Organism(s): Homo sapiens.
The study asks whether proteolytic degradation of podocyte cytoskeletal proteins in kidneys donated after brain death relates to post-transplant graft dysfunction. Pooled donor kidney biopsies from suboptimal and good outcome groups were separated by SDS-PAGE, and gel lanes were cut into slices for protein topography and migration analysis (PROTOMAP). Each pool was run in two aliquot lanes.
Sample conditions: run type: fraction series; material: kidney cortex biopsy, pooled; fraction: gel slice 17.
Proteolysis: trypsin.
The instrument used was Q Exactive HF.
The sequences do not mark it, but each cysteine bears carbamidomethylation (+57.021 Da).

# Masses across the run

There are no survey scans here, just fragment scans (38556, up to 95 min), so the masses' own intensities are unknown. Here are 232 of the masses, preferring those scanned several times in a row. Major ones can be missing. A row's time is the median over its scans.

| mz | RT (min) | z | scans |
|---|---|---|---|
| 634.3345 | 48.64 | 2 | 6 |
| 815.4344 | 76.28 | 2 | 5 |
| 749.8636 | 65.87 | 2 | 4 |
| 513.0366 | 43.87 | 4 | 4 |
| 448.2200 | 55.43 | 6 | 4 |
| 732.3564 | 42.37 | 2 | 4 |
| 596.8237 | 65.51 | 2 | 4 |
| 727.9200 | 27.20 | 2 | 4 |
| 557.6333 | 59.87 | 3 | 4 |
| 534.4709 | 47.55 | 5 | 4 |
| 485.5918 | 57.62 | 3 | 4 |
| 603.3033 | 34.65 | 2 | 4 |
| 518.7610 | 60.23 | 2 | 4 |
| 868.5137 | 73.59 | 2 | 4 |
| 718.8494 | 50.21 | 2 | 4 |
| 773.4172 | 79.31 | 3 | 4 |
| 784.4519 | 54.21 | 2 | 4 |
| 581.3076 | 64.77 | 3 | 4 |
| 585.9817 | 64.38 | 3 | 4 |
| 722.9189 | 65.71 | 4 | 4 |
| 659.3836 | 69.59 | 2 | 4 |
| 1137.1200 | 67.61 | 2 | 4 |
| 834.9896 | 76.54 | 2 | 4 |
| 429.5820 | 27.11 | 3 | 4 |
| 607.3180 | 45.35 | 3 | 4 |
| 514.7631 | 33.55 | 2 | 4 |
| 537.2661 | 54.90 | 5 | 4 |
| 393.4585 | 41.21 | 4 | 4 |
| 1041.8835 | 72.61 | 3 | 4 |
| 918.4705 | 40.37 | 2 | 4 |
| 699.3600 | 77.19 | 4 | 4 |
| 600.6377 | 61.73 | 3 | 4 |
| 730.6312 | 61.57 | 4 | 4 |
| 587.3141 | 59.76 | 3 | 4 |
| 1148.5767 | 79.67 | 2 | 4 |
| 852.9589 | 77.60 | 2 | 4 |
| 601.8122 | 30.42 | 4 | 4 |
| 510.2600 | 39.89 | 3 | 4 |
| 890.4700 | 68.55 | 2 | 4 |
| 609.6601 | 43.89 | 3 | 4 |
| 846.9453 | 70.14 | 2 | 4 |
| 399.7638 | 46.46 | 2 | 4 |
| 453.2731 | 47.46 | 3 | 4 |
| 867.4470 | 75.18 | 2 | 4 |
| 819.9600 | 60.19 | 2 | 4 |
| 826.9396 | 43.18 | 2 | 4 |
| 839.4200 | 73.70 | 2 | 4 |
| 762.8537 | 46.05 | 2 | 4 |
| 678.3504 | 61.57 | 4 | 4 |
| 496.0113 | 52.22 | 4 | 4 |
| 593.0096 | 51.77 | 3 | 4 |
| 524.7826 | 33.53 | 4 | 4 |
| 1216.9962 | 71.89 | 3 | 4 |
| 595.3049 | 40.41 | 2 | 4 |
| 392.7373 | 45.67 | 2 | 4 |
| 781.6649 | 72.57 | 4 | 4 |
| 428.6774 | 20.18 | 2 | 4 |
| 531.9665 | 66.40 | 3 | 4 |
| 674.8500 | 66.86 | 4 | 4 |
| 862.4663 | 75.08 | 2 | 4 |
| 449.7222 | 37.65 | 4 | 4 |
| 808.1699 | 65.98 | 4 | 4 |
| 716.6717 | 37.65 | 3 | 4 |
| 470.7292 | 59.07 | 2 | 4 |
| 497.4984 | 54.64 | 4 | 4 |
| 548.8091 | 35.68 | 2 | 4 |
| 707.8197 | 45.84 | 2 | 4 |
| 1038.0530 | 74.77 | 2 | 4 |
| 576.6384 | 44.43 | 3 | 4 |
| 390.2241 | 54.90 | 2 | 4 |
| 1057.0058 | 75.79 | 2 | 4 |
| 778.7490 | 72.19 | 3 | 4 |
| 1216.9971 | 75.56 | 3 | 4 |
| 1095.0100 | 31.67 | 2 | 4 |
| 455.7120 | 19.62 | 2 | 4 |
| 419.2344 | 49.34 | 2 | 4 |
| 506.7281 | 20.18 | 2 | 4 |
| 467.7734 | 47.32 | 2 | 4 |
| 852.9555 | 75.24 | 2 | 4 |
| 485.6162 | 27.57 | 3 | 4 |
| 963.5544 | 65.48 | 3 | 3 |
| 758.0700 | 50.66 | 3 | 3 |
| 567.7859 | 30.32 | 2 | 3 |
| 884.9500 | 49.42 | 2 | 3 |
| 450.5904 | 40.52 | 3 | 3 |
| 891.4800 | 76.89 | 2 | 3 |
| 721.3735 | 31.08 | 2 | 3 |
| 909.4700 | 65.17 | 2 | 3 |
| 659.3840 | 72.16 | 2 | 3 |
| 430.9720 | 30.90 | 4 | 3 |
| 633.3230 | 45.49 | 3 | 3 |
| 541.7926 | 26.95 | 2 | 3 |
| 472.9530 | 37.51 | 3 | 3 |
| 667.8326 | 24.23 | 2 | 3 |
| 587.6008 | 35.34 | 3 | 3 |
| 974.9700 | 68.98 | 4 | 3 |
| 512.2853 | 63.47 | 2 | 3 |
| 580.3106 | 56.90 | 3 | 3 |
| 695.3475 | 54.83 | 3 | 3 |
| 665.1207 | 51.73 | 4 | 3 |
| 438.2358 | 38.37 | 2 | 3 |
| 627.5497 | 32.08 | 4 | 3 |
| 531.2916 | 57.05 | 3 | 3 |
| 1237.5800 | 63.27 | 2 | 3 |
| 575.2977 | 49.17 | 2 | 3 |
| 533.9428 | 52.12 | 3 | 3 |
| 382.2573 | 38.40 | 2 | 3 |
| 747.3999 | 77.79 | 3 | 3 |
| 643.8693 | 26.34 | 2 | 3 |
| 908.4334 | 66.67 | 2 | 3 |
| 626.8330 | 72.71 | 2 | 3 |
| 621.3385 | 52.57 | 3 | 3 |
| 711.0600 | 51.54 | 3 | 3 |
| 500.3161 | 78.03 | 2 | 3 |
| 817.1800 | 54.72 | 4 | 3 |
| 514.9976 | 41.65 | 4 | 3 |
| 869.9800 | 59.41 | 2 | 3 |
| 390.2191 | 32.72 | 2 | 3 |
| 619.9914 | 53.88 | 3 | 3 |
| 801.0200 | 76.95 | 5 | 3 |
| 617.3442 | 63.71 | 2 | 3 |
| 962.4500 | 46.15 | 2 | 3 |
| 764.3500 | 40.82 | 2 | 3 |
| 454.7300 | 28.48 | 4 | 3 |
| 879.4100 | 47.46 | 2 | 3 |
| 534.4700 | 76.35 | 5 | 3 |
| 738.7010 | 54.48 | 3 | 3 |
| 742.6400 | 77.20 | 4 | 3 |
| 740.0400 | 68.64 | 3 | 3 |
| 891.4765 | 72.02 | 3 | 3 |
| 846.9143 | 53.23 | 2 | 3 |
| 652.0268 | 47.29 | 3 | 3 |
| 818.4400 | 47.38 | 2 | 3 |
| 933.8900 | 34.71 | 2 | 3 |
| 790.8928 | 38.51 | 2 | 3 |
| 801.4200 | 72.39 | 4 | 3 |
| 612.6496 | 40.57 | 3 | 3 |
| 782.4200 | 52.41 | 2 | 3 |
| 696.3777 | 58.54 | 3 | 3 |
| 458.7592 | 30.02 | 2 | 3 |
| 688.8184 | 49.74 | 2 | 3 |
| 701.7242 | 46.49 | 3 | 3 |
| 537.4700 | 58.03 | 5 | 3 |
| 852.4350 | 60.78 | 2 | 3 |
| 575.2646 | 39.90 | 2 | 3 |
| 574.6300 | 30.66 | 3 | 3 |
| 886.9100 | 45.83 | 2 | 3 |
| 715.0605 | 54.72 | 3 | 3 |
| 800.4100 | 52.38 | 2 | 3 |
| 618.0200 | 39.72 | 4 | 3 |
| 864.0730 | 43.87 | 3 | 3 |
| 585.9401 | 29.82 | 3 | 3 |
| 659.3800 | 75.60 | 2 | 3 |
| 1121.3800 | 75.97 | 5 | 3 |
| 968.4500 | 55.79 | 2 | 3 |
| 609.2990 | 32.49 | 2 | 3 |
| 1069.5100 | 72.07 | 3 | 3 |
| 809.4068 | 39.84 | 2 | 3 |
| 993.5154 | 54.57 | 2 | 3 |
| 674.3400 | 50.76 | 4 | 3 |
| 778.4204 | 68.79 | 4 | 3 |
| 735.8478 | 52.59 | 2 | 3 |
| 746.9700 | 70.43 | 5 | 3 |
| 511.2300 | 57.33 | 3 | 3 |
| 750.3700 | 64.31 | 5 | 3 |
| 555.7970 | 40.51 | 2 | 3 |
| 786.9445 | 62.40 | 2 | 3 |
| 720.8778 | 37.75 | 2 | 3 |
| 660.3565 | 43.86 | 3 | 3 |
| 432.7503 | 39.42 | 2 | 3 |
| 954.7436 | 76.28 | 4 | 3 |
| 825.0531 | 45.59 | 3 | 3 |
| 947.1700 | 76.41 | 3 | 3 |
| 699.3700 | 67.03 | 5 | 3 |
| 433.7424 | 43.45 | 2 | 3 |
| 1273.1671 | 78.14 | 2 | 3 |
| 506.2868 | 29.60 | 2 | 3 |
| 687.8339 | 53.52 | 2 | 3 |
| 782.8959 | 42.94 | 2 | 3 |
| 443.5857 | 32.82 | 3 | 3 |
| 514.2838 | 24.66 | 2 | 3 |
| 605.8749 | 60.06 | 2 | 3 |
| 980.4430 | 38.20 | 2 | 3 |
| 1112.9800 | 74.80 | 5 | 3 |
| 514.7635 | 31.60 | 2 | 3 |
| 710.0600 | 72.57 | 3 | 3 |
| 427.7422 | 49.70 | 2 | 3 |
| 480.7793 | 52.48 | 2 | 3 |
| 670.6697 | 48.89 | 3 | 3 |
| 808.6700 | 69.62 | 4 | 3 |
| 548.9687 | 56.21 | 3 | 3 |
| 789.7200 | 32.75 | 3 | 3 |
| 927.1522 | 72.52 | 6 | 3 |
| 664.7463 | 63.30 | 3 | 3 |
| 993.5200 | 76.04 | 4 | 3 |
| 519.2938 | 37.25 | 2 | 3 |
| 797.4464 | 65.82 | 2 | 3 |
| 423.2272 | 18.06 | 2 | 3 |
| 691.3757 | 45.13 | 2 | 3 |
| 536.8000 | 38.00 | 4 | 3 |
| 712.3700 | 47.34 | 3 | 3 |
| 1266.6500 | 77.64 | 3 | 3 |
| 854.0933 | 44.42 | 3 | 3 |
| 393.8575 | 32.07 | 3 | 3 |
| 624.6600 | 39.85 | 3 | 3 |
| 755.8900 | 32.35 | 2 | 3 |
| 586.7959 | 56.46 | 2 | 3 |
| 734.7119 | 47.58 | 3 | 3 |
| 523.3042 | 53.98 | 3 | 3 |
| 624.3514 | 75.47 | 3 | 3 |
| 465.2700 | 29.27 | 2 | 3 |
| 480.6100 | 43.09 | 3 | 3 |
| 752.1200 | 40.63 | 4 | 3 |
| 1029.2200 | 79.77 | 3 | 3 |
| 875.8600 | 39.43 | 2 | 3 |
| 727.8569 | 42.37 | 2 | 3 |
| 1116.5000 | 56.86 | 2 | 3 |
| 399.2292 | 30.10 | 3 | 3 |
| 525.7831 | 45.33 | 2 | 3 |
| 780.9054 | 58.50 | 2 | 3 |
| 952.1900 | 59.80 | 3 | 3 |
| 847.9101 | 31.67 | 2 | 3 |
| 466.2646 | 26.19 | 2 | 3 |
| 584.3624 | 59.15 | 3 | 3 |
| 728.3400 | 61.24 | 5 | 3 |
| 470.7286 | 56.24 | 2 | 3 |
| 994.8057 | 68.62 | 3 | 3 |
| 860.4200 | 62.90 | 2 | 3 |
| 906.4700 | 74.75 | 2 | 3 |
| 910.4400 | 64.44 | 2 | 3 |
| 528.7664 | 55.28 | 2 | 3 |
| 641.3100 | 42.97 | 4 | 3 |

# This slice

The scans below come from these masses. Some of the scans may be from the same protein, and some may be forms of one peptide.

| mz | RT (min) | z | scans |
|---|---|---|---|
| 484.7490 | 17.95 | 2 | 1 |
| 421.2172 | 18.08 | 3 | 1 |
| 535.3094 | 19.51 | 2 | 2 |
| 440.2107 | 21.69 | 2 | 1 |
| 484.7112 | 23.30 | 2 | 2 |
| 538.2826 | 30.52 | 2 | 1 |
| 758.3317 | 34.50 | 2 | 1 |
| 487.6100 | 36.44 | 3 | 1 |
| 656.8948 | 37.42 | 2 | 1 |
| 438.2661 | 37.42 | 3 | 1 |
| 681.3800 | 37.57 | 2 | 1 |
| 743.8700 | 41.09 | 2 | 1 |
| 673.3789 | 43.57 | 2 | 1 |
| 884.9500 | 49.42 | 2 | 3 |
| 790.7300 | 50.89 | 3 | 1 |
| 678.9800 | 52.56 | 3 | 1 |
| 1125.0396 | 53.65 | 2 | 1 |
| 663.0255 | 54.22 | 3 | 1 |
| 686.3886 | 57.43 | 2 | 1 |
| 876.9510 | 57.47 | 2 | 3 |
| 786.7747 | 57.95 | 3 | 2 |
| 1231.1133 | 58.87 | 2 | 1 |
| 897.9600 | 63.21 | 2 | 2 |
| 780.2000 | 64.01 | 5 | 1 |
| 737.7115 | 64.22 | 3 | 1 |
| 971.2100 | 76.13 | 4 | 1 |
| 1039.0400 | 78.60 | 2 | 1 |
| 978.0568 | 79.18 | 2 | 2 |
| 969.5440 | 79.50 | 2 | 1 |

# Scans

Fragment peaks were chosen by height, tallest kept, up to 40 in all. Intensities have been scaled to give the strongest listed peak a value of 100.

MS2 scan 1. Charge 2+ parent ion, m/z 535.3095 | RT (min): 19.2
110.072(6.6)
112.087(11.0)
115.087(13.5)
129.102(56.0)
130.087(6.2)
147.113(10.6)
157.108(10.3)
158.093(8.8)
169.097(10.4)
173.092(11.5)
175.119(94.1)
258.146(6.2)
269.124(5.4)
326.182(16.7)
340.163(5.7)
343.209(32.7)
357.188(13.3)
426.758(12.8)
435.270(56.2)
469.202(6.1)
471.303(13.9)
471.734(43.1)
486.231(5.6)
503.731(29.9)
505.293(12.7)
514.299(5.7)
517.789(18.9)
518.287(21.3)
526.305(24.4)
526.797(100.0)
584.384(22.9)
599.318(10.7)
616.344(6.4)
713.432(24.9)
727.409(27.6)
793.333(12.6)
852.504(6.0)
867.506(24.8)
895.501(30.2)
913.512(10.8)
Peak assignments: imm. R-NH3 112.087; y(1)-H2O+ 157.108; y(1)-NH3+ 158.093; internal PA 169.097; a(2)+ 173.092; y(1)+ 175.119; y(3)-NH3+ 326.182; b(3)-NH3+ 340.163; y(3)+ 343.209; b(3)+ 357.188; y(7)-NH3++ 426.758; y(7)++ 435.270; b(4)-NH3+ 469.202; y(4)+ 471.303; b(4)+ 486.231; p-H2O++ 526.305; p-NH3++ 526.797; y(5)+ 584.384; b(5)+ 599.318; y(6)+ 713.432; b(6)+ 727.409; y(7)-NH3+ 852.504; a(8)+ 867.506; b(8)+ 895.501
Call: AERELKPAR
Match probability: 99%
Protein: ATP synthase F(1) complex subunit gamma, mitochondrial (ATP5F1C, P36542)

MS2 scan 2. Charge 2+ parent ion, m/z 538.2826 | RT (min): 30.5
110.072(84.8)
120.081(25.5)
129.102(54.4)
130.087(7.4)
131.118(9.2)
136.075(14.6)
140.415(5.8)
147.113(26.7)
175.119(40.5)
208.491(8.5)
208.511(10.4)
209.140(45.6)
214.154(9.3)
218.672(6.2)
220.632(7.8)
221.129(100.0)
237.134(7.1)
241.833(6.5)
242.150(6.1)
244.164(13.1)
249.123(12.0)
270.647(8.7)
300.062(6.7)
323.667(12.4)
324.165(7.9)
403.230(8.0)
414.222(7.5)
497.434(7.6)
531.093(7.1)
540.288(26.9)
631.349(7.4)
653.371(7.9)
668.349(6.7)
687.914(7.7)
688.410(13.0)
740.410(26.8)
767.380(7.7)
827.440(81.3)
Peak assignments: imm. H 110.072; imm. F 120.081; y(1)+ 175.119; internal HV-CO 209.140; a(2)+ 221.129; internal HV 237.134; b(2)+ 249.123; y(4)++ 270.647; y(3)+ 403.230; y(7)++ 414.222; y(4)+ 540.288; y(5)+ 653.371; y(6)+ 740.410; y(7)+ 827.440
Call: TFSSLHVER
Match probability: 99%
Protein: Dolichyl-phosphate beta-glucosyltransferase (ALG5, Q9Y673)

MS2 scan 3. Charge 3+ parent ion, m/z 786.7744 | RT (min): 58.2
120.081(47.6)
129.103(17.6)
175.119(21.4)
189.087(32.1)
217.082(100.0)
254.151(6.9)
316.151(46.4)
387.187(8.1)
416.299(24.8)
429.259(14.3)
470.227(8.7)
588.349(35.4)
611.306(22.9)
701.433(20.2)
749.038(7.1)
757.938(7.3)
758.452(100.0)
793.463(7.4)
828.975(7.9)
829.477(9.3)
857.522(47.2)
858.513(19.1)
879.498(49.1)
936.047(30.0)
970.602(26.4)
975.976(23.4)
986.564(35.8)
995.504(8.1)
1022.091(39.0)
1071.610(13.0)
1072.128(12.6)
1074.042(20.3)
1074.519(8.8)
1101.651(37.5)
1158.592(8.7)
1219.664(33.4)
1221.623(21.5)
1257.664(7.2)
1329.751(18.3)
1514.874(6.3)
Peak assignments: y(1)+ 175.119; a(2)+ 189.087; b(2)+ 217.082; b(3)+ 316.151; b(4)+ 387.187; y(3)+ 416.299; y(8)++ 429.259; b(5)-H2O+ 470.227; y(5)+ 588.349; y(6)+ 701.433; y(14)++ 757.938; y(7)+ 758.452; y(15)++ 793.463; y(16)++ 828.975; y(16)++ isotope 829.477; y(8)+ 857.522; y(17)++ 879.498; y(18)++ 936.047; y(9)+ 970.602; y(19)++ 986.564; y(20)++ 1022.091; y(21)++ 1071.610; y(10)+ 1101.651; b(12)+ 1158.592; b(13)+ 1257.664; y(12)+ 1329.751; y(14)+ 1514.874
Call: SEVATLTAAGKEVMLVGIGDKIR
Match probability: 99%
Protein: ATP synthase F(1) complex subunit gamma, mitochondrial (ATP5F1C, P36542)

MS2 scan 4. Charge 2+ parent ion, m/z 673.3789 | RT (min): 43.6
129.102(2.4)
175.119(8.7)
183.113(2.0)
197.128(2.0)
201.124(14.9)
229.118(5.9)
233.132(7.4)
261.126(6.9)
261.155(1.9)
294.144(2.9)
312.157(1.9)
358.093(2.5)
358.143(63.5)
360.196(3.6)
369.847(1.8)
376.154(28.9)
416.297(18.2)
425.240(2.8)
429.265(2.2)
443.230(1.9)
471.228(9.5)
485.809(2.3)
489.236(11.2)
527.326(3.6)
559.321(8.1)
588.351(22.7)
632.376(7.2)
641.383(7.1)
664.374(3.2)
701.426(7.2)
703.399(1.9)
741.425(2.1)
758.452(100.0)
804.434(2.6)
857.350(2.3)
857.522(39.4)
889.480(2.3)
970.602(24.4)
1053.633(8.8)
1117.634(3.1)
Compared with scan 3, this peptide measures about 1012.56 Da lighter. The peaks in common include scan 3's y(1)+, y(3)+, y(5)+, y(6)+, y(7)+, y(8)+, y(8)++ and y(9)+.
Peak assignments: y(1)+ 175.119; a(2)+ 201.124; b(2)+ 229.118; internal M[Oxidation]L-CO 233.132; internal M[Oxidation]L 261.126; b(3)-CH4SO+ 312.157; b(3)-H2O+ 358.143; internal VM[Oxidation]L 360.196; b(3)+ 376.154; y(3)+ 416.297; b(4)-CH4SO+ 425.240; y(8)++ 429.265; b(4)-H2O+ 471.228; y(9)++ 485.809; b(4)+ 489.236; y(10)-CH4SO++ 527.326; y(10)++ 559.321; y(5)+ 588.351; p-CH4SO++ 641.383; p-H2O++ 664.374; y(6)+ 701.426; y(7)-NH3+ 741.425; y(7)+ 758.452; y(8)+ 857.522; y(9)+ 970.602; y(10)+ 1117.634
Call: EVM[Oxidation]LVGIGDKIR
Match probability: 99%
Protein: ATP synthase F(1) complex subunit gamma, mitochondrial (ATP5F1C, P36542)

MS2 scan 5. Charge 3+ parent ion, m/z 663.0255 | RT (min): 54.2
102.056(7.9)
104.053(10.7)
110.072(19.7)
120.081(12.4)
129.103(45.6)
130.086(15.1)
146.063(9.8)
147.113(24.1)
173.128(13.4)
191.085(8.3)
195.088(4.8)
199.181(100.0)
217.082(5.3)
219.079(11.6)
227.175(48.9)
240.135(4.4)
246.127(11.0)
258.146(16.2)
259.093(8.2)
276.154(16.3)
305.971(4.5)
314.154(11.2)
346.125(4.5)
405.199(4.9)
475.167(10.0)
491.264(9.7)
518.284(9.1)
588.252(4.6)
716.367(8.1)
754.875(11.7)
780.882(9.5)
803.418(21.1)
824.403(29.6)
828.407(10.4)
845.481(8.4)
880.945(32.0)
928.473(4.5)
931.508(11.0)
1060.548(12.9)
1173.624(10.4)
Peak assignments: imm. E 102.056; y(1)-H2O+ 129.103; y(1)-NH3+ 130.086; y(1)+ 147.113; a(2)+ 199.181; internal SE 217.082; b(2)+ 227.175; y(2)-H2O+ 258.146; internal EE 259.093; y(2)+ 276.154; internal SEE 346.125; y(3)+ 405.199; internal SEEE 475.167; y(4)+ 518.284; y(12)++ 716.367; y(13)++ 780.882; y(7)+ 803.418; y(14)++ 824.403; y(15)++ 880.945; y(16)-H2O++ 928.473; y(8)+ 931.508; y(9)+ 1060.548; y(10)+ 1173.624
Call: LLLSEEEIEKGVEIEEK
Match probability: 90%
Protein: Phosphopantothenate--cysteine ligase (PPCS, Q9HAB8)

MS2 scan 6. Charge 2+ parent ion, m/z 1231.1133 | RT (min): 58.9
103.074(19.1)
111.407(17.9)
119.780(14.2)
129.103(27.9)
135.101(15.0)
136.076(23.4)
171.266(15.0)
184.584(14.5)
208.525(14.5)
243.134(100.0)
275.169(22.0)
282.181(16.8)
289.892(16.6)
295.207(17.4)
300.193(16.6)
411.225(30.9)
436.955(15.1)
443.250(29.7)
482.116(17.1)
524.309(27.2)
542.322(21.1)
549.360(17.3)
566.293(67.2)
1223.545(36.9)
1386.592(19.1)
Peak assignments: y(1)-H2O+ 129.103; imm. Y 136.076; b(2)+ 243.134; y(2)+ 275.169; internal LSV-H2O 282.181; internal LSV 300.193; b(4)+ 443.250; b(5)-H2O+ 524.309; b(5)+ 542.322; y(4)+ 566.293; y(10)+ 1223.545; y(11)+ 1386.592
Call: LELSVLYKEYAEDDNIYQQK
Match probability: 90%
Protein: Ubiquitin thioesterase OTUB1 (OTUB1, Q96FW1)

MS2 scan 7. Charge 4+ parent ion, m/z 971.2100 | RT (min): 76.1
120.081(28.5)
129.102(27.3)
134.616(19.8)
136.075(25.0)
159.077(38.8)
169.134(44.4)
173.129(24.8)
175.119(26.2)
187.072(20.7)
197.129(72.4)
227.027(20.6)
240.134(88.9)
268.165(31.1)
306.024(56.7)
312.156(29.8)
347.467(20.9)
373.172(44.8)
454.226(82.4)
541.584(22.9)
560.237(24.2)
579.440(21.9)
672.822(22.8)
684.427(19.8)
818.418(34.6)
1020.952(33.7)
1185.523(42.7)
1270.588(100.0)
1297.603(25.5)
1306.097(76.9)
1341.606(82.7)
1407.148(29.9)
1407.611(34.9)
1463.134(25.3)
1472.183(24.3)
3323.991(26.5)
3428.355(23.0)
Peak assignments: imm. F 120.081; imm. Y 136.075; b(2)+ 159.077; internal PV-CO 169.134; y(1)+ 175.119; internal AD 187.072; internal PV 197.129; b(3)-H2O+ 240.134; internal PVA 268.165; internal VDP 312.156; b(4)+ 373.172; internal PVAAD 454.226; y(6)+ 818.418; y(16)++ 1020.952; y(19)++ 1185.523; b(13)+ 1270.588; y(22)-NH3++ 1297.603; y(22)++ 1306.097; y(23)++ 1341.606; y(24)++ 1407.148; y(25)-NH3++ 1463.134
Call: ASVDPVAADLEMAAGLTDIFQHDTYCGDVWNTNKR as its M+1 isotope
Match probability: 90%
Protein: Coiled-coil domain-containing protein 127 (CCDC127, Q96BQ5)

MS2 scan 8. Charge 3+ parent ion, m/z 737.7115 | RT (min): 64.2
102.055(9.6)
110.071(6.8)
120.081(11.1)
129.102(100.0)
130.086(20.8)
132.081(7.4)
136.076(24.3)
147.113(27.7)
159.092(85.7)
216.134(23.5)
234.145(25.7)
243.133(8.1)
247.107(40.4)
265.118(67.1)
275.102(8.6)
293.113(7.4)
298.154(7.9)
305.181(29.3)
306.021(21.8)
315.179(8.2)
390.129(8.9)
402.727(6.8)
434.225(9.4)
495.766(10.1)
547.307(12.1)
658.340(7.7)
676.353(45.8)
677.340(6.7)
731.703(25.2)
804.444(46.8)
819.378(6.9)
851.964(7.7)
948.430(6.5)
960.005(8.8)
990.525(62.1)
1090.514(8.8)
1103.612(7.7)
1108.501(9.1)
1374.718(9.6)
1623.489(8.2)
Peak assignments: a(1)+ 102.055; y(1)-H2O+ 129.102; y(1)-NH3+ 130.086; imm. Y 136.076; y(1)+ 147.113; imm. W 159.092; y(2)-H2O+ 216.134; y(2)+ 234.145; internal IE 243.133; a(2)+ 265.118; b(2)-H2O+ 275.102; b(2)+ 293.113; y(3)+ 305.181; internal WK 315.179; b(3)-H2O+ 390.129; y(7)++ 402.727; y(4)+ 434.225; y(8)++ 495.766; y(5)+ 547.307; y(6)-H2O+ 658.340; y(6)+ 676.353; p-H2O+++ 731.703; y(7)+ 804.444; b(7)-H2O+ 819.378; y(15)++ 851.964; b(8)-H2O+ 948.430; y(17)++ 960.005; y(8)+ 990.525; b(10)-H2O+ 1090.514; y(9)+ 1103.612; b(10)+ 1108.501; y(12)+ 1374.718
Call: EYDTSKIEAAIWKEIEASK
Match probability: 99%
Protein: Large ribosomal subunit protein bL19m (MRPL19, P49406)

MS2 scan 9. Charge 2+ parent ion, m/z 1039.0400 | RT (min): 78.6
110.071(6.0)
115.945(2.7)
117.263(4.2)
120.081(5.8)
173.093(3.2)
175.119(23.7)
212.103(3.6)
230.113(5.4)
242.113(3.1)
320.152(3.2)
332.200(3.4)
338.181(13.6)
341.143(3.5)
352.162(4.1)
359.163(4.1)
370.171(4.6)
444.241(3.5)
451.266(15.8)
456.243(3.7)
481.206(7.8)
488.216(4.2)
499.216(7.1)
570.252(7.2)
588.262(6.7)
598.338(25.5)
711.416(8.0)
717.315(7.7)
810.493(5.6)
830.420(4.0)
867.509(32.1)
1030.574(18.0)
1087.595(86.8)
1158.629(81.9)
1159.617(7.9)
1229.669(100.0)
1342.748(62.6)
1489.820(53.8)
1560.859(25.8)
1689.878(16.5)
Peak assignments: imm. F 120.081; internal AT 173.093; y(1)+ 175.119; b(3)-H2O+ 212.103; b(3)+ 230.113; y(2)+ 338.181; b(5)-H2O+ 370.171; y(3)+ 451.266; b(6)-H2O+ 499.216; b(7)-H2O+ 570.252; b(7)+ 588.262; y(4)+ 598.338; y(5)+ 711.416; b(8)-H2O+ 717.315; y(6)+ 810.493; y(7)+ 867.509; y(8)+ 1030.574; y(9)+ 1087.595; y(10)+ 1158.629; y(11)+ 1229.669; y(12)+ 1342.748; y(13)+ 1489.820; y(14)+ 1560.859
Call: GATSAEAFLAAGYGVLFLYR
Match probability: 99%
Protein: Phosphopantothenate--cysteine ligase (PPCS, Q9HAB8)

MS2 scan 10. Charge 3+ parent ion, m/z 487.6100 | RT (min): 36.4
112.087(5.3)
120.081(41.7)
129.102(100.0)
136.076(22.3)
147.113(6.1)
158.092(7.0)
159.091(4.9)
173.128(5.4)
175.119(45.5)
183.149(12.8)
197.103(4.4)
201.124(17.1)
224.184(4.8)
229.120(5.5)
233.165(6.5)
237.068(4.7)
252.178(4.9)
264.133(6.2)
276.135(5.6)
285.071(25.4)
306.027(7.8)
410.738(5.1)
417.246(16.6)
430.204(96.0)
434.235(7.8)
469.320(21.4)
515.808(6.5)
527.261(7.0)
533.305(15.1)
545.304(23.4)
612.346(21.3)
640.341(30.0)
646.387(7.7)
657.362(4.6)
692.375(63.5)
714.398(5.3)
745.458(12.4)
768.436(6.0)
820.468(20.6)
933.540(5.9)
Peak assignments: imm. R-NH3 112.087; imm. F 120.081; b(3)++ 158.092; y(1)+ 175.119; b(2)-NH3+ 197.103; b(5)++ 264.133; internal FQ 276.135; y(6)++ 410.738; y(3)+ 417.246; b(4)+ 430.204; y(8)++ 515.808; b(5)+ 527.261; y(4)+ 545.304; a(6)+ 612.346; b(6)+ 640.341; y(5)+ 692.375; b(7)+ 768.436; y(6)+ 820.468
Call: GRTDPLKFQIER as its M+1 isotope
Match probability: 99%
Protein: Large ribosomal subunit protein bL19m (MRPL19, P49406)

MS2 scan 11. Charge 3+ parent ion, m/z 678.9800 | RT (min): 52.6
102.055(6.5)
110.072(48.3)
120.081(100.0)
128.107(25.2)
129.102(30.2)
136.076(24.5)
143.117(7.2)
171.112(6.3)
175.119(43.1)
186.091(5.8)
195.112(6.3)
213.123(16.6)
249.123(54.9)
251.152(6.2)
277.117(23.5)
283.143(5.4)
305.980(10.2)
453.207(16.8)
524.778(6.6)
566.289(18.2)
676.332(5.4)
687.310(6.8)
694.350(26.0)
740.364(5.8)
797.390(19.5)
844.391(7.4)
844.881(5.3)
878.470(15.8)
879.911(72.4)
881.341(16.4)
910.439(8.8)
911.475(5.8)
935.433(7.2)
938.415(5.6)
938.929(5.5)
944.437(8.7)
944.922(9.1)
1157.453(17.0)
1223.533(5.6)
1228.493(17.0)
Peak assignments: imm. E 102.055; imm. F 120.081; imm. Y 136.076; y(1)+ 175.119; a(2)+ 249.123; b(2)+ 277.117; y(3)+ 453.207; y(4)+ 566.289; y(5)-H2O+ 676.332; y(5)+ 694.350; y(13)++ 844.391; y(7)+ 878.470; y(14)++ 879.911; y(15)-H2O++ 935.433; y(15)++ 944.437; b(9)+ 1157.453; b(10)+ 1228.493
Call: FEAMERYDDAIQLYDR
Match probability: 99%
Protein: ER membrane protein complex subunit 2 (EMC2, Q15006)

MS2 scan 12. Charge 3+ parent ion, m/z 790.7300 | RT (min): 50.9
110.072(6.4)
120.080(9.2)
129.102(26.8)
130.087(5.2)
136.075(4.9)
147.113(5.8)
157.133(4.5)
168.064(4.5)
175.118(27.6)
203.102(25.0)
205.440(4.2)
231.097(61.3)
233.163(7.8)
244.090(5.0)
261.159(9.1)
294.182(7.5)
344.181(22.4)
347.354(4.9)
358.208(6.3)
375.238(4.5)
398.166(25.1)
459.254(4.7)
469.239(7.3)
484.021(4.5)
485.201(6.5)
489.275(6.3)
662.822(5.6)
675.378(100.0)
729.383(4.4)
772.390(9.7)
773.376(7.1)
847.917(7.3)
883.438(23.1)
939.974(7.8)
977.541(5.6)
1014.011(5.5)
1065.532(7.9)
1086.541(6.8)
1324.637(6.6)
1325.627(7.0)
Peak assignments: imm. H 110.072; imm. F 120.080; y(1)-H2O+ 129.102; y(1)-NH3+ 130.087; imm. Y 136.075; y(1)+ 147.113; a(2)+ 203.102; b(2)+ 231.097; internal LF-CO 233.163; internal LF 261.159; b(3)+ 344.181; y(11)++ 662.822; b(6)+ 675.378; y(15)++ 847.917; y(16)++ 883.438; y(17)++ 939.974; y(9)+ 1086.541; y(11)+ 1324.637
Call: TELFIAAEGIHTGQFVYCGKK as its M+1 isotope
Match probability: 65%
Protein: Large ribosomal subunit protein uL2 (RPL8, P62917), if the peptide is right

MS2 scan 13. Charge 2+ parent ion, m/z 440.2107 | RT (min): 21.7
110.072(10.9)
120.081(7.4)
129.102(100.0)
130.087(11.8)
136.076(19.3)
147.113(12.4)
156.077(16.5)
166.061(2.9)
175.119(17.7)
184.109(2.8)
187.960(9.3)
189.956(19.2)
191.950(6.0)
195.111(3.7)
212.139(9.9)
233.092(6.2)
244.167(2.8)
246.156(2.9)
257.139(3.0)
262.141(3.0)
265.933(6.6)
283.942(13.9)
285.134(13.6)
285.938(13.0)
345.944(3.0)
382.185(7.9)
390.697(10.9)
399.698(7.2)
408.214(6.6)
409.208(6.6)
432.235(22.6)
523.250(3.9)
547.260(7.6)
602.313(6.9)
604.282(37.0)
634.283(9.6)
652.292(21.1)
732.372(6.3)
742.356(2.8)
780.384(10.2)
Peak assignments: y(1)+ 175.119; b(2)-CH4SO+ 212.139; y(2)+ 246.156; y(3)+ 432.235; y(4)+ 547.260; y(5)+ 604.282; y(6)+ 732.372
Call: M[Oxidation]KGDWAR
Match probability: 99%
Protein: Phospholipid phosphatase 1 (PLPP1, O14494)

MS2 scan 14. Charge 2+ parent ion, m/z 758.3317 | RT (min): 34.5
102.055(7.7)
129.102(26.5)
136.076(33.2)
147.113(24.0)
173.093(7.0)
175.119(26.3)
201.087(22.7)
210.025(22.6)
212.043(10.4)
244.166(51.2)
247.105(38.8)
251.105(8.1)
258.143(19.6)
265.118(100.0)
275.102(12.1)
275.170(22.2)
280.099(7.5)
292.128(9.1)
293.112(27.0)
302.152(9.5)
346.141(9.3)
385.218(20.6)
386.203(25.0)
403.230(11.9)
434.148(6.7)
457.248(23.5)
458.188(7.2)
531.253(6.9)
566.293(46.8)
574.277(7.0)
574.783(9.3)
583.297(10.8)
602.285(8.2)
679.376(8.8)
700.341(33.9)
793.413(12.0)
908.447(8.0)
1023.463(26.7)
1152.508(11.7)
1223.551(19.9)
Compared with scan 6, this peptide measures about 945.56 Da lighter. Recurring here: that scan's y(2)+, y(4)+ and y(10)+.
Peak assignments: a(1)+ 102.055; y(1)-H2O+ 129.102; imm. Y 136.076; y(1)+ 147.113; internal AE-CO 173.093; internal AE 201.087; y(2)-NH3+ 258.143; a(2)+ 265.118; b(2)-H2O+ 275.102; y(2)+ 275.170; internal YQ 292.128; b(2)+ 293.112; b(3)-H2O+ 346.141; y(3)-H2O+ 385.218; y(3)-NH3+ 386.203; y(3)+ 403.230; internal DDNI 458.188; y(4)+ 566.293; y(5)+ 679.376; y(6)+ 793.413; y(7)+ 908.447; y(8)+ 1023.463; y(9)+ 1152.508; y(10)+ 1223.551
Call: EYAEDDNIYQQK
Match probability: 99%
Protein: Ubiquitin thioesterase OTUB1 (OTUB1, Q96FW1)

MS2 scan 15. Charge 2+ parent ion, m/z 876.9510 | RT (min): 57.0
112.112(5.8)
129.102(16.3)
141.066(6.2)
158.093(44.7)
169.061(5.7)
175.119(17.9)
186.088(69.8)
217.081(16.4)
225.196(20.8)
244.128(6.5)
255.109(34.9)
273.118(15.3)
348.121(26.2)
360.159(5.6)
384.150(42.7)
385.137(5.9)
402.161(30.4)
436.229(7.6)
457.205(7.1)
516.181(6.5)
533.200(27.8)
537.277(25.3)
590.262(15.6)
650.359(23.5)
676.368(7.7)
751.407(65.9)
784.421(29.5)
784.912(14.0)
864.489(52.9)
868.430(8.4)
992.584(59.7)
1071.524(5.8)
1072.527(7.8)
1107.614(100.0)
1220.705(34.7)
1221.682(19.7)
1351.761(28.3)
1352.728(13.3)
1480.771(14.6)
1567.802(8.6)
Peak assignments: a(2)+ 158.093; b(2)-NH3+ 169.061; y(1)+ 175.119; b(2)+ 186.088; internal SE 217.081; internal DK 244.128; b(3)-H2O+ 255.109; b(3)+ 273.118; internal SEM 348.121; internal MID 360.159; b(4)-H2O+ 384.150; b(4)-NH3+ 385.137; b(4)+ 402.161; y(3)+ 436.229; b(5)-NH3+ 516.181; b(5)+ 533.200; y(4)+ 537.277; y(5)+ 650.359; y(11)++ 676.368; y(6)+ 751.407; y(13)++ 784.421; y(7)+ 864.489; p-NH3++ 868.430; y(8)+ 992.584; y(9)+ 1107.614; y(10)+ 1220.705; y(11)+ 1351.761; y(12)+ 1480.771; y(13)+ 1567.802
Call: NASEMIDKLTLTFNR
Match probability: 99%
Protein: ATP synthase F(1) complex subunit gamma, mitochondrial (ATP5F1C, P36542)

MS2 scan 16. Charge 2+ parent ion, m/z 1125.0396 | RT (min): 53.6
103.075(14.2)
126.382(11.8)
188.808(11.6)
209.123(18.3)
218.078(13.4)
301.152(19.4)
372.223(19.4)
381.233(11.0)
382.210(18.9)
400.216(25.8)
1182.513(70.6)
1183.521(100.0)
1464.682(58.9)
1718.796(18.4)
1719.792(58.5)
Peak assignments: b(4)+ 301.152; a(5)+ 372.223; b(5)-H2O+ 382.210; b(5)+ 400.216; y(10)+ 1182.513; y(10)+ isotope 1183.521; y(16)+ 1718.796
Call: TAAGVMPSAPAIPGTNMYNTER
Match probability: 60%
Protein: Cadherin-related family member 2 (CDHR2, Q9BYE9), if the peptide is right

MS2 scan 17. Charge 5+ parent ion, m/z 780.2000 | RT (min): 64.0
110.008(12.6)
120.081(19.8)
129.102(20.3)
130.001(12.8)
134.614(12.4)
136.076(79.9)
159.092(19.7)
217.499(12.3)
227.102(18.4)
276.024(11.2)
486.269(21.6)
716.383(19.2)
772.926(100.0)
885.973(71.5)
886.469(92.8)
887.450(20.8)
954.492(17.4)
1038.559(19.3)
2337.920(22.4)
Peak assignments: imm. F 120.081; y(1)-H2O+ 129.102; imm. Y 136.076; internal PE 227.102; y(4)+ 486.269; b(12)++ 716.383; b(13)++ 772.926; b(15)++ 885.973; b(15)++ isotope 886.469; y(15)++ 887.450; y(9)+ 1038.559
Call: RLDDSLLYLRDALPEYSTFDVN[Deamidated]MKPVVQEPNQK as its M+2 isotope
Match probability: 45%
Competing matches: RLDDSLLYLRDALPEYSTFDVNMKPVVQEPNQK as its M+3 isotope, 15%
Either deamidation, or the instrument picked a heavier isotope.
Protein: Large ribosomal subunit protein bL19m (MRPL19, P49406), if the peptide is right

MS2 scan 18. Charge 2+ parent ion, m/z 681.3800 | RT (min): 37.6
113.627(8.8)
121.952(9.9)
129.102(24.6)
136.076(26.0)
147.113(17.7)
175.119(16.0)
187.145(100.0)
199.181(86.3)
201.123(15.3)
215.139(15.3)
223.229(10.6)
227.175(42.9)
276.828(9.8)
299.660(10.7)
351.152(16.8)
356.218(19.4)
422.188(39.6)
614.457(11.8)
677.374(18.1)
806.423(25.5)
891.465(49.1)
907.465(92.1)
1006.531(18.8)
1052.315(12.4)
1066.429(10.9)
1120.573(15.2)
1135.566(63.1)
Peak assignments: y(1)+ 175.119; internal TI-CO 187.145; a(2)+ 199.181; internal VT 201.123; internal TI 215.139; b(2)+ 227.175; b(3)+ 356.218; y(5)+ 677.374; y(6)+ 806.423; y(7)+ 907.465; y(8)+ 1006.531; y(9)+ 1135.566
Call: LIEVTETICKR
Match probability: 99%
Protein: Protein canopy homolog 3 (CNPY3, Q9BT09)

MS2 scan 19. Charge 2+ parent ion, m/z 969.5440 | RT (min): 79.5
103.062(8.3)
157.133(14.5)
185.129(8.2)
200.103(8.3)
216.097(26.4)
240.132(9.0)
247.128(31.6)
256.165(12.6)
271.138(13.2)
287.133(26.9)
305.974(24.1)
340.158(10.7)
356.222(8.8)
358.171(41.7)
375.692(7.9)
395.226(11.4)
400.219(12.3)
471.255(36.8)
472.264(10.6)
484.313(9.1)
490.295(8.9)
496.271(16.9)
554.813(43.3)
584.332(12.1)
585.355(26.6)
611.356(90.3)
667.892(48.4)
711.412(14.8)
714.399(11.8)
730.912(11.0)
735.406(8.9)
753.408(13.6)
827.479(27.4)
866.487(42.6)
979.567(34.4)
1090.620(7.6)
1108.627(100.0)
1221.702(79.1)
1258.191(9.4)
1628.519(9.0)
Peak assignments: internal AL-CO 157.133; internal AL 185.129; internal GAA 200.103; internal SGA 216.097; y(2)+ 247.128; internal AAL 256.165; internal GAAA 271.138; internal SGAA 287.133; b(4)+ 395.226; internal KELI 484.313; b(9)++ 490.295; b(5)+ 496.271; b(10)++ 554.813; b(11)++ 611.356; b(12)++ 667.892; b(13)++ 711.412; b(14)-H2O++ 730.912; b(7)-H2O+ 735.406; b(7)+ 753.408; b(8)+ 866.487; b(9)+ 979.567; b(10)-H2O+ 1090.620; b(10)+ 1108.627; b(11)+ 1221.702
Call: [Gln->pyro-Glu]-QAVITKELIEIISGAAALD
Match probability: 99%
Protein: ATP synthase F(1) complex subunit gamma, mitochondrial (ATP5F1C, P36542)

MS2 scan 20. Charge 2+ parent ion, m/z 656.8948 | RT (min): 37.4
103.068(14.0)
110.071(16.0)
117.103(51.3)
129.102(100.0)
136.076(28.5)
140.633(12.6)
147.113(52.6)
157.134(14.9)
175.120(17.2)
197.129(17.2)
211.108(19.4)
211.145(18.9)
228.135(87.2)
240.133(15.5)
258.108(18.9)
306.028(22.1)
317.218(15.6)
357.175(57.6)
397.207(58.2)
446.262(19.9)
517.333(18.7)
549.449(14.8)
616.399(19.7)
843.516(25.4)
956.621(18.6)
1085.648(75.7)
Peak assignments: y(1)-H2O+ 129.102; y(1)+ 147.113; b(2)-NH3+ 211.108; b(2)+ 228.135; internal QE 258.108; b(3)+ 357.175; y(4)+ 517.333; y(5)+ 616.399; y(7)+ 843.516; y(8)+ 956.621; y(9)+ 1085.648
Call: VQEIQVVKLEK
Match probability: 99%
Protein: Large ribosomal subunit protein bL19m (MRPL19, P49406)

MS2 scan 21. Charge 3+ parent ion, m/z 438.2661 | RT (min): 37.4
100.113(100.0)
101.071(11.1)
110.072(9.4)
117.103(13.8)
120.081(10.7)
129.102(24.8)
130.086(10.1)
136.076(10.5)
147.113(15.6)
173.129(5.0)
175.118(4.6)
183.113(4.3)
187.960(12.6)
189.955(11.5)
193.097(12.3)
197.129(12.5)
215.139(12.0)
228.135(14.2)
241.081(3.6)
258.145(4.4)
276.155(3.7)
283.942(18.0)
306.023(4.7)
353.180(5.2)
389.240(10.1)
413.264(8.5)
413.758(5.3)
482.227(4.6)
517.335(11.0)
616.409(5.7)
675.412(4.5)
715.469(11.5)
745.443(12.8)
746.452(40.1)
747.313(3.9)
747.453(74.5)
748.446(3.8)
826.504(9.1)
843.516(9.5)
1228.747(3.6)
Same neutral mass as scan 20, at another charge and at about the same time. The peaks in common include that scan's b(2)+, y(1)+, y(4)+ and y(5)+.
Peak assignments: imm. Q 101.071; y(1)-H2O+ 129.102; y(1)-NH3+ 130.086; y(1)+ 147.113; b(2)+ 228.135; y(2)-H2O+ 258.145; y(2)+ 276.155; y(3)+ 389.240; y(7)-H2O++ 413.264; y(7)-NH3++ 413.758; y(4)+ 517.335; y(5)+ 616.409; y(6)+ 715.469; y(7)-NH3+ 826.504
Call: VQEIQVVKLEK
Match probability: 99%
Protein: Large ribosomal subunit protein bL19m (MRPL19, P49406)

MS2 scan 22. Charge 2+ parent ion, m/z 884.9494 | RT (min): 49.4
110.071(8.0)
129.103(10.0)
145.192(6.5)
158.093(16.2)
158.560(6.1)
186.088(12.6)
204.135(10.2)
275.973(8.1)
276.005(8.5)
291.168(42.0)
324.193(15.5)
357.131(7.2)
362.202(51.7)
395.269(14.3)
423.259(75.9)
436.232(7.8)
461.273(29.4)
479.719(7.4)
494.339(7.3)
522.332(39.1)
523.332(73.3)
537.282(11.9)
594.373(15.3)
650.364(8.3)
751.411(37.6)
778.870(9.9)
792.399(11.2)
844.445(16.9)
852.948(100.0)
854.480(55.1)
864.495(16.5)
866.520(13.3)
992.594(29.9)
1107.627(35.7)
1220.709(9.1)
Compared with scan 15, the neutral mass is about 16.00 Da heavier. Recurring here: scan 15's y(3)+, y(4)+, y(5)+, y(6)+, y(7)+, y(8)+, y(9)+ and y(10)+.
Peak assignments: a(2)+ 158.093; b(2)+ 186.088; y(3)+ 436.232; y(4)+ 537.282; y(5)+ 650.364; y(6)+ 751.411; p-CH4SO++ 852.948; y(7)+ 864.495; y(8)+ 992.594; y(9)+ 1107.627; y(10)+ 1220.709
Call: NASEM[Oxidation]IDKLTLTFNR
Match probability: 99%
Protein: ATP synthase F(1) complex subunit gamma, mitochondrial (ATP5F1C, P36542)

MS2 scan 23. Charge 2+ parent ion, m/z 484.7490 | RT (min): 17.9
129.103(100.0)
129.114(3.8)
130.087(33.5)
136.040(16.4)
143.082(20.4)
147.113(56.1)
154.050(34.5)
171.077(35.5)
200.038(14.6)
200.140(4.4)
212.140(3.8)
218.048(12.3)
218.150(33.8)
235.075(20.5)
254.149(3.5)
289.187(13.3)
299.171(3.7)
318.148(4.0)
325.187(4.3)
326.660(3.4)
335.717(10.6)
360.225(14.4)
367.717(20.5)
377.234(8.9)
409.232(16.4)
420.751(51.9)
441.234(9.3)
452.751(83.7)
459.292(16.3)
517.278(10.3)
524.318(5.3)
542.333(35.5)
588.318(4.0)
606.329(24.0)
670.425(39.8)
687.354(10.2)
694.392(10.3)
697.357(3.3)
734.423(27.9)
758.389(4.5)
Peak assignments: y(1)-H2O+ 129.103; y(1)-NH3+ 130.087; y(1)+ 147.113; b(2)-CH4SO+ 171.077; y(2)-H2O+ 200.140; y(2)+ 218.150; b(2)+ 235.075; y(3)+ 289.187; b(3)-CH4SO+ 299.171; internal M[Oxidation]VA 318.148; y(7)-CH4SO++ 335.717; y(4)+ 360.225; y(7)++ 367.717; y(8)-CH4SO++ 409.232; y(8)++ 441.234; p-CH4SO++ 452.751; y(5)+ 459.292; y(6)-CH4SO+ 542.333; y(6)+ 606.329; y(7)-CH4SO+ 670.425; b(7)-CH4SO+ 687.354; y(7)+ 734.423; b(8)-CH4SO+ 758.389
Call: SM[Oxidation]KM[Oxidation]VAAAK
Match probability: 99%
Protein: ATP synthase F(1) complex subunit gamma, mitochondrial (ATP5F1C, P36542)

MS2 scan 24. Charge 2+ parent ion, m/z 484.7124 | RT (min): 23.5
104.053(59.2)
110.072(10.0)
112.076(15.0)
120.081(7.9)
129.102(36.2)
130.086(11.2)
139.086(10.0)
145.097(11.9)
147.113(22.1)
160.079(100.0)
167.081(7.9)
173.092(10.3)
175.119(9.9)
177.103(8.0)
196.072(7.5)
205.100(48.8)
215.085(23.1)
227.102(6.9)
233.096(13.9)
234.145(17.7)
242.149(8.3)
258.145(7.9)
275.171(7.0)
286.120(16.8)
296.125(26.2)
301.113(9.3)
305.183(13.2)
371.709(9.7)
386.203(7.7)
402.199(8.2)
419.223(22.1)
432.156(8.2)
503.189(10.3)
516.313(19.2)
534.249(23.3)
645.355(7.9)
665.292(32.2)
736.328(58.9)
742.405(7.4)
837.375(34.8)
Peak assignments: imm. M 104.053; y(1)-H2O+ 129.102; y(1)-NH3+ 130.086; internal TA-CO 145.097; y(1)+ 147.113; internal TA 173.092; a(2)+ 205.100; b(2)-H2O+ 215.085; b(2)+ 233.096; y(2)+ 234.145; b(3)-H2O+ 286.120; internal DNA 301.113; y(3)+ 305.183; y(4)-NH3+ 402.199; y(4)+ 419.223; internal AMDN 432.156; y(5)+ 534.249; y(6)+ 665.292; y(7)+ 736.328; y(8)+ 837.375
Call: MTAMDNASK
Match probability: 99%
Protein: ATP synthase F(1) complex subunit gamma, mitochondrial (ATP5F1C, P36542)

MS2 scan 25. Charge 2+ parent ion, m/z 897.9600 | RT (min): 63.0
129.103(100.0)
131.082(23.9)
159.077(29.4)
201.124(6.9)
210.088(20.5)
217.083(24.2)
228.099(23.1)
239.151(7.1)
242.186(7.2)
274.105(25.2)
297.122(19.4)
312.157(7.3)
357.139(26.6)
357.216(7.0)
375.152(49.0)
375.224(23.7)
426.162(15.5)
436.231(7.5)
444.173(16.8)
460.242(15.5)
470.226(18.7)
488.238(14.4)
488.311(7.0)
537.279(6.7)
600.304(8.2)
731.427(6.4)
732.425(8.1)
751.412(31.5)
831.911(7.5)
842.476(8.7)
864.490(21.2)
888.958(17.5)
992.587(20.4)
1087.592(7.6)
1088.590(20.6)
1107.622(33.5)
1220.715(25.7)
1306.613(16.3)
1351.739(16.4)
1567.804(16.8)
Relative to scan 15, this peptide measures about 42.02 Da heavier. The peaks in common include scan 15's y(4)+, y(6)+, y(7)+, y(8)+, y(9)+, y(10)+, y(11)+ and y(13)+. Moved by the same mass: that scan's b(2)+ to 228.099, b(4)+ to 444.173.
Peak assignments: b(2)-H2O+ 210.088; b(2)+ 228.099; b(3)-H2O+ 297.122; internal IDK 357.216; b(4)-H2O+ 426.162; y(3)+ 436.231; b(4)+ 444.173; y(4)+ 537.279; y(6)+ 751.412; y(7)+ 864.490; p-H2O++ 888.958; y(8)+ 992.587; y(9)+ 1107.622; y(10)+ 1220.715; y(11)+ 1351.739; y(13)+ 1567.804
Call: [Acetyl]-NASEMIDKLTLTFNR
Match probability: 85%
Protein: ATP synthase F(1) complex subunit gamma, mitochondrial (ATP5F1C, P36542)

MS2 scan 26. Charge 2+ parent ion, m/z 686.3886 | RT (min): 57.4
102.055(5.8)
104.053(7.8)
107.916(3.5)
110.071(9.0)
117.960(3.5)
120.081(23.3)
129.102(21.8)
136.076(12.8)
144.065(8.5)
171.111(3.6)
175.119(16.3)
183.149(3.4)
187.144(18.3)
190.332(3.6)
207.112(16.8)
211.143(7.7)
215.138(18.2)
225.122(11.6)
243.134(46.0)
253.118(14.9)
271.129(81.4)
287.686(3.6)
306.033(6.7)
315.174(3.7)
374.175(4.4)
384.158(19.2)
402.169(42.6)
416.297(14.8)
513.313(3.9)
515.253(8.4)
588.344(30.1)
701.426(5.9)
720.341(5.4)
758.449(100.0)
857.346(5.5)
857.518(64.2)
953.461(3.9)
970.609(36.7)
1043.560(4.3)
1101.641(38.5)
Compared with scan 4, the neutral mass is about 26.02 Da heavier. The peaks in common include scan 4's y(1)+, y(3)+, y(5)+, y(6)+, y(7)+, y(8)+ and y(9)+. Moved by the same mass: that scan's b(3)+ to 402.169, b(4)+ to 515.253.
Peak assignments: imm. E 102.055; imm. M 104.053; a(1)+ 144.065; internal GI 171.111; y(1)+ 175.119; a(2)+ 243.134; b(2)-H2O+ 253.118; b(2)+ 271.129; a(3)+ 374.175; b(3)-H2O+ 384.158; b(3)+ 402.169; y(3)+ 416.297; y(4)-H2O+ 513.313; b(4)+ 515.253; y(5)+ 588.344; y(6)+ 701.426; y(7)+ 758.449; y(8)+ 857.518; y(9)+ 970.609; y(10)+ 1101.641
Call: [Acetyl]-EVMLVGIGDKIR
Match probability: 65%
Protein: ATP synthase F(1) complex subunit gamma, mitochondrial (ATP5F1C, P36542), if the peptide is right

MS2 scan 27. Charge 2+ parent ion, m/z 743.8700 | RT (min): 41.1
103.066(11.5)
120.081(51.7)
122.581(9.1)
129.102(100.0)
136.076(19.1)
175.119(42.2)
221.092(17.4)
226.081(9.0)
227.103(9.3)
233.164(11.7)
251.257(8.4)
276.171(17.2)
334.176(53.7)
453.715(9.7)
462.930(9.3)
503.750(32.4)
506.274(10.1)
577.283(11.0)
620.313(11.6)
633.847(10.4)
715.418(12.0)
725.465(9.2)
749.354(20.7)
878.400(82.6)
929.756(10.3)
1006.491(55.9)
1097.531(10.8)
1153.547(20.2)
Peak assignments: imm. F 120.081; imm. Y 136.076; y(1)+ 175.119; b(2)+ 221.092; internal FK 276.171; b(3)+ 334.176; y(8)++ 503.750; y(4)+ 506.274; y(9)++ 577.283; y(5)+ 620.313; y(6)+ 749.354; y(7)+ 878.400; y(8)+ 1006.491
Call: YGLFKEENPYAR
Match probability: 99%
Protein: Pituitary tumor-transforming gene 1 protein-interacting protein (PTTG1IP, P53801)

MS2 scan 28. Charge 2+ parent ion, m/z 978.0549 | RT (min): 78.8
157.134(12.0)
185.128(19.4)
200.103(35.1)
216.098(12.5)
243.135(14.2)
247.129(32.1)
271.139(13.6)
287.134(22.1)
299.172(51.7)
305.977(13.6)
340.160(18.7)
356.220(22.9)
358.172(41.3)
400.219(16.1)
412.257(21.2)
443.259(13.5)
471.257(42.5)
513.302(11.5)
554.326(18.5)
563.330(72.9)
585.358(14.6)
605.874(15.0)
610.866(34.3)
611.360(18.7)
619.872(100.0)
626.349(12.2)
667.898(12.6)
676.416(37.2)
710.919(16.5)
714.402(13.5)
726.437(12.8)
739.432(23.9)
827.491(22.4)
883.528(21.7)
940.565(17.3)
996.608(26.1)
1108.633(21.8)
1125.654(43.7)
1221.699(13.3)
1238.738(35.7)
Compared with scan 19, this peptide measures about 17.02 Da heavier. Shared peaks include scan 19's y(2)+. Shifted by that mass: that scan's b(4)+ to 412.257, b(5)+ to 513.302, b(8)+ to 883.528, b(9)+ to 996.608, b(10)+ to 1125.654.
Peak assignments: internal AL-CO 157.134; internal AL 185.128; b(2)+ 200.103; internal SGA 216.098; internal EL 243.135; y(2)+ 247.129; internal GAAA 271.139; internal SGAA 287.134; b(3)+ 299.172; internal ELI 356.220; b(4)+ 412.257; b(5)+ 513.302; b(10)-H2O++ 554.326; b(10)++ 563.330; b(11)-H2O++ 610.866; b(11)-NH3++ 611.360; b(11)++ 619.872; b(12)-NH3++ 667.898; b(12)++ 676.416; b(13)-H2O++ 710.919; b(14)-H2O++ 739.432; b(8)+ 883.528; b(9)+ 996.608; b(10)-NH3+ 1108.633; b(10)+ 1125.654; b(11)+ 1238.738
Call: QAVITKELIEIISGAAALD
Match probability: 99%
Protein: ATP synthase F(1) complex subunit gamma, mitochondrial (ATP5F1C, P36542)

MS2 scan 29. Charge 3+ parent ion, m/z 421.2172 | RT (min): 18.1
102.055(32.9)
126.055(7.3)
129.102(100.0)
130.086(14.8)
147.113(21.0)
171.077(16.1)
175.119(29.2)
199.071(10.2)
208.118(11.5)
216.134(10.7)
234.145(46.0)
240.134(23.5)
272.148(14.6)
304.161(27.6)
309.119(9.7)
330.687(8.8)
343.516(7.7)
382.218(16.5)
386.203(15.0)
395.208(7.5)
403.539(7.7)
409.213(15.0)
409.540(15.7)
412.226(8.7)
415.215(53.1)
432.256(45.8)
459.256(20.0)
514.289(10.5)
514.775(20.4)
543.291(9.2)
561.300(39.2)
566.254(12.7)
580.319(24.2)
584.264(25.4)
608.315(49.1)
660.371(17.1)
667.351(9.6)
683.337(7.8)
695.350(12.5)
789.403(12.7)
Peak assignments: a(1)+ 102.055; y(1)+ 175.119; b(2)-H2O+ 199.071; y(3)-NH3++ 208.118; y(4)-H2O++ 272.148; y(2)+ 304.161; y(5)++ 330.687; y(6)-H2O++ 386.203; y(6)++ 395.208; p-H2O+++ 415.215; y(3)+ 432.256; y(7)++ 459.256; y(8)-NH3++ 514.775; y(4)-H2O+ 543.291; y(4)+ 561.300; b(5)-H2O+ 584.264; y(5)+ 660.371; b(6)-H2O+ 683.337; y(6)+ 789.403
Call: ESQKEVEKER
Match probability: 99%
Protein: Coiled-coil domain-containing protein 127 (CCDC127, Q96BQ5)

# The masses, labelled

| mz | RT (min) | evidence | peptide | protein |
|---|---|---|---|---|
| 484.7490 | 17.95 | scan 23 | SM[Oxidation]KM[Oxidation]VAAAK | ATP5F1C |
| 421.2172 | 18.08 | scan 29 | ESQKEVEKER | CCDC127 |
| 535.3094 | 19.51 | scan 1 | AERELKPAR | ATP5F1C |
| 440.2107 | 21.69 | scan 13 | M[Oxidation]KGDWAR | PLPP1 |
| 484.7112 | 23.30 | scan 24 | MTAMDNASK | ATP5F1C |
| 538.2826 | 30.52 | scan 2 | TFSSLHVER | ALG5 |
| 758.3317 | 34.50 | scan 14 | EYAEDDNIYQQK | OTUB1 |
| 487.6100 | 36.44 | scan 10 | GRTDPLKFQIER as its M+1 isotope | MRPL19 |
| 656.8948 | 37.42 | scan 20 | VQEIQVVKLEK | MRPL19 |
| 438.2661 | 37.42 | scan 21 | VQEIQVVKLEK | MRPL19 |
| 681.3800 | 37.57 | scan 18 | LIEVTETICKR | CNPY3 |
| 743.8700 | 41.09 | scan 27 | YGLFKEENPYAR | PTTG1IP |
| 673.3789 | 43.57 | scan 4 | EVM[Oxidation]LVGIGDKIR | ATP5F1C |
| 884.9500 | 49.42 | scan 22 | NASEM[Oxidation]IDKLTLTFNR | ATP5F1C |
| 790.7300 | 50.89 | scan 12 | TELFIAAEGIHTGQFVYCGKK as its M+1 isotope (uncertain) | RPL8, if the peptide is right |
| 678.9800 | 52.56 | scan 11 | FEAMERYDDAIQLYDR | EMC2 |
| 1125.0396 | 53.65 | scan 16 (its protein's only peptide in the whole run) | TAAGVMPSAPAIPGTNMYNTER (uncertain) | CDHR2, if the peptide is right (rests on one peptide) |
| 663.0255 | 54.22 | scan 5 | LLLSEEEIEKGVEIEEK | PPCS |
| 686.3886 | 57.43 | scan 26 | [Acetyl]-EVMLVGIGDKIR (uncertain) | ATP5F1C, if the peptide is right |
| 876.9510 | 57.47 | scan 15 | NASEMIDKLTLTFNR | ATP5F1C |
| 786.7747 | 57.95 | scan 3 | SEVATLTAAGKEVMLVGIGDKIR | ATP5F1C |
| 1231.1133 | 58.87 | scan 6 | LELSVLYKEYAEDDNIYQQK | OTUB1 |
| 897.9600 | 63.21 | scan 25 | [Acetyl]-NASEMIDKLTLTFNR | ATP5F1C |
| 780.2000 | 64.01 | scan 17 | RLDDSLLYLRDALPEYSTFDVN[Deamidated]MKPVVQEPNQK as its M+2 isotope (only a guess) | MRPL19, if the peptide is right |
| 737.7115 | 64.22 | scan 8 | EYDTSKIEAAIWKEIEASK | MRPL19 |
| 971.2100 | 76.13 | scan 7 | ASVDPVAADLEMAAGLTDIFQHDTYCGDVWNTNKR as its M+1 isotope | CCDC127 |
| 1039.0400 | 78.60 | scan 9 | GATSAEAFLAAGYGVLFLYR | PPCS |
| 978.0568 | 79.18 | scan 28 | QAVITKELIEIISGAAALD | ATP5F1C |
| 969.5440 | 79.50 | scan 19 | [Gln->pyro-Glu]-QAVITKELIEIISGAAALD | ATP5F1C |

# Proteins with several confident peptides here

- Scans 1, 3, 4, 15, 19, 22, 23, 24, 25 and 28: 7 peptides of ATP synthase F(1) complex subunit gamma, mitochondrial (ATP5F1C, P36542). These scans cover residues 47-55, 59-67, 116-138, 254-277 and 280-298 of its 298 residues. Scan 26 may belong here too.
- Scans 5 and 9: 2 peptides of Phosphopantothenate--cysteine ligase (PPCS, Q9HAB8). These scans cover residues 66-85 and 278-294 of its 311 residues.
- Scans 6 and 14: 2 peptides of Ubiquitin thioesterase OTUB1 (OTUB1, Q96FW1). These scans cover residues 52-71 of its 271 residues.
- Scans 7 and 29: 2 peptides of Coiled-coil domain-containing protein 127 (CCDC127, Q96BQ5). These scans cover residues 47-56 and 194-228 of its 260 residues.
- Scans 8, 10, 20 and 21: 3 peptides of Large ribosomal subunit protein bL19m (MRPL19, P49406). These scans cover residues 85-96, 171-181 and 272-290 of its 292 residues. Scan 17 may belong here too.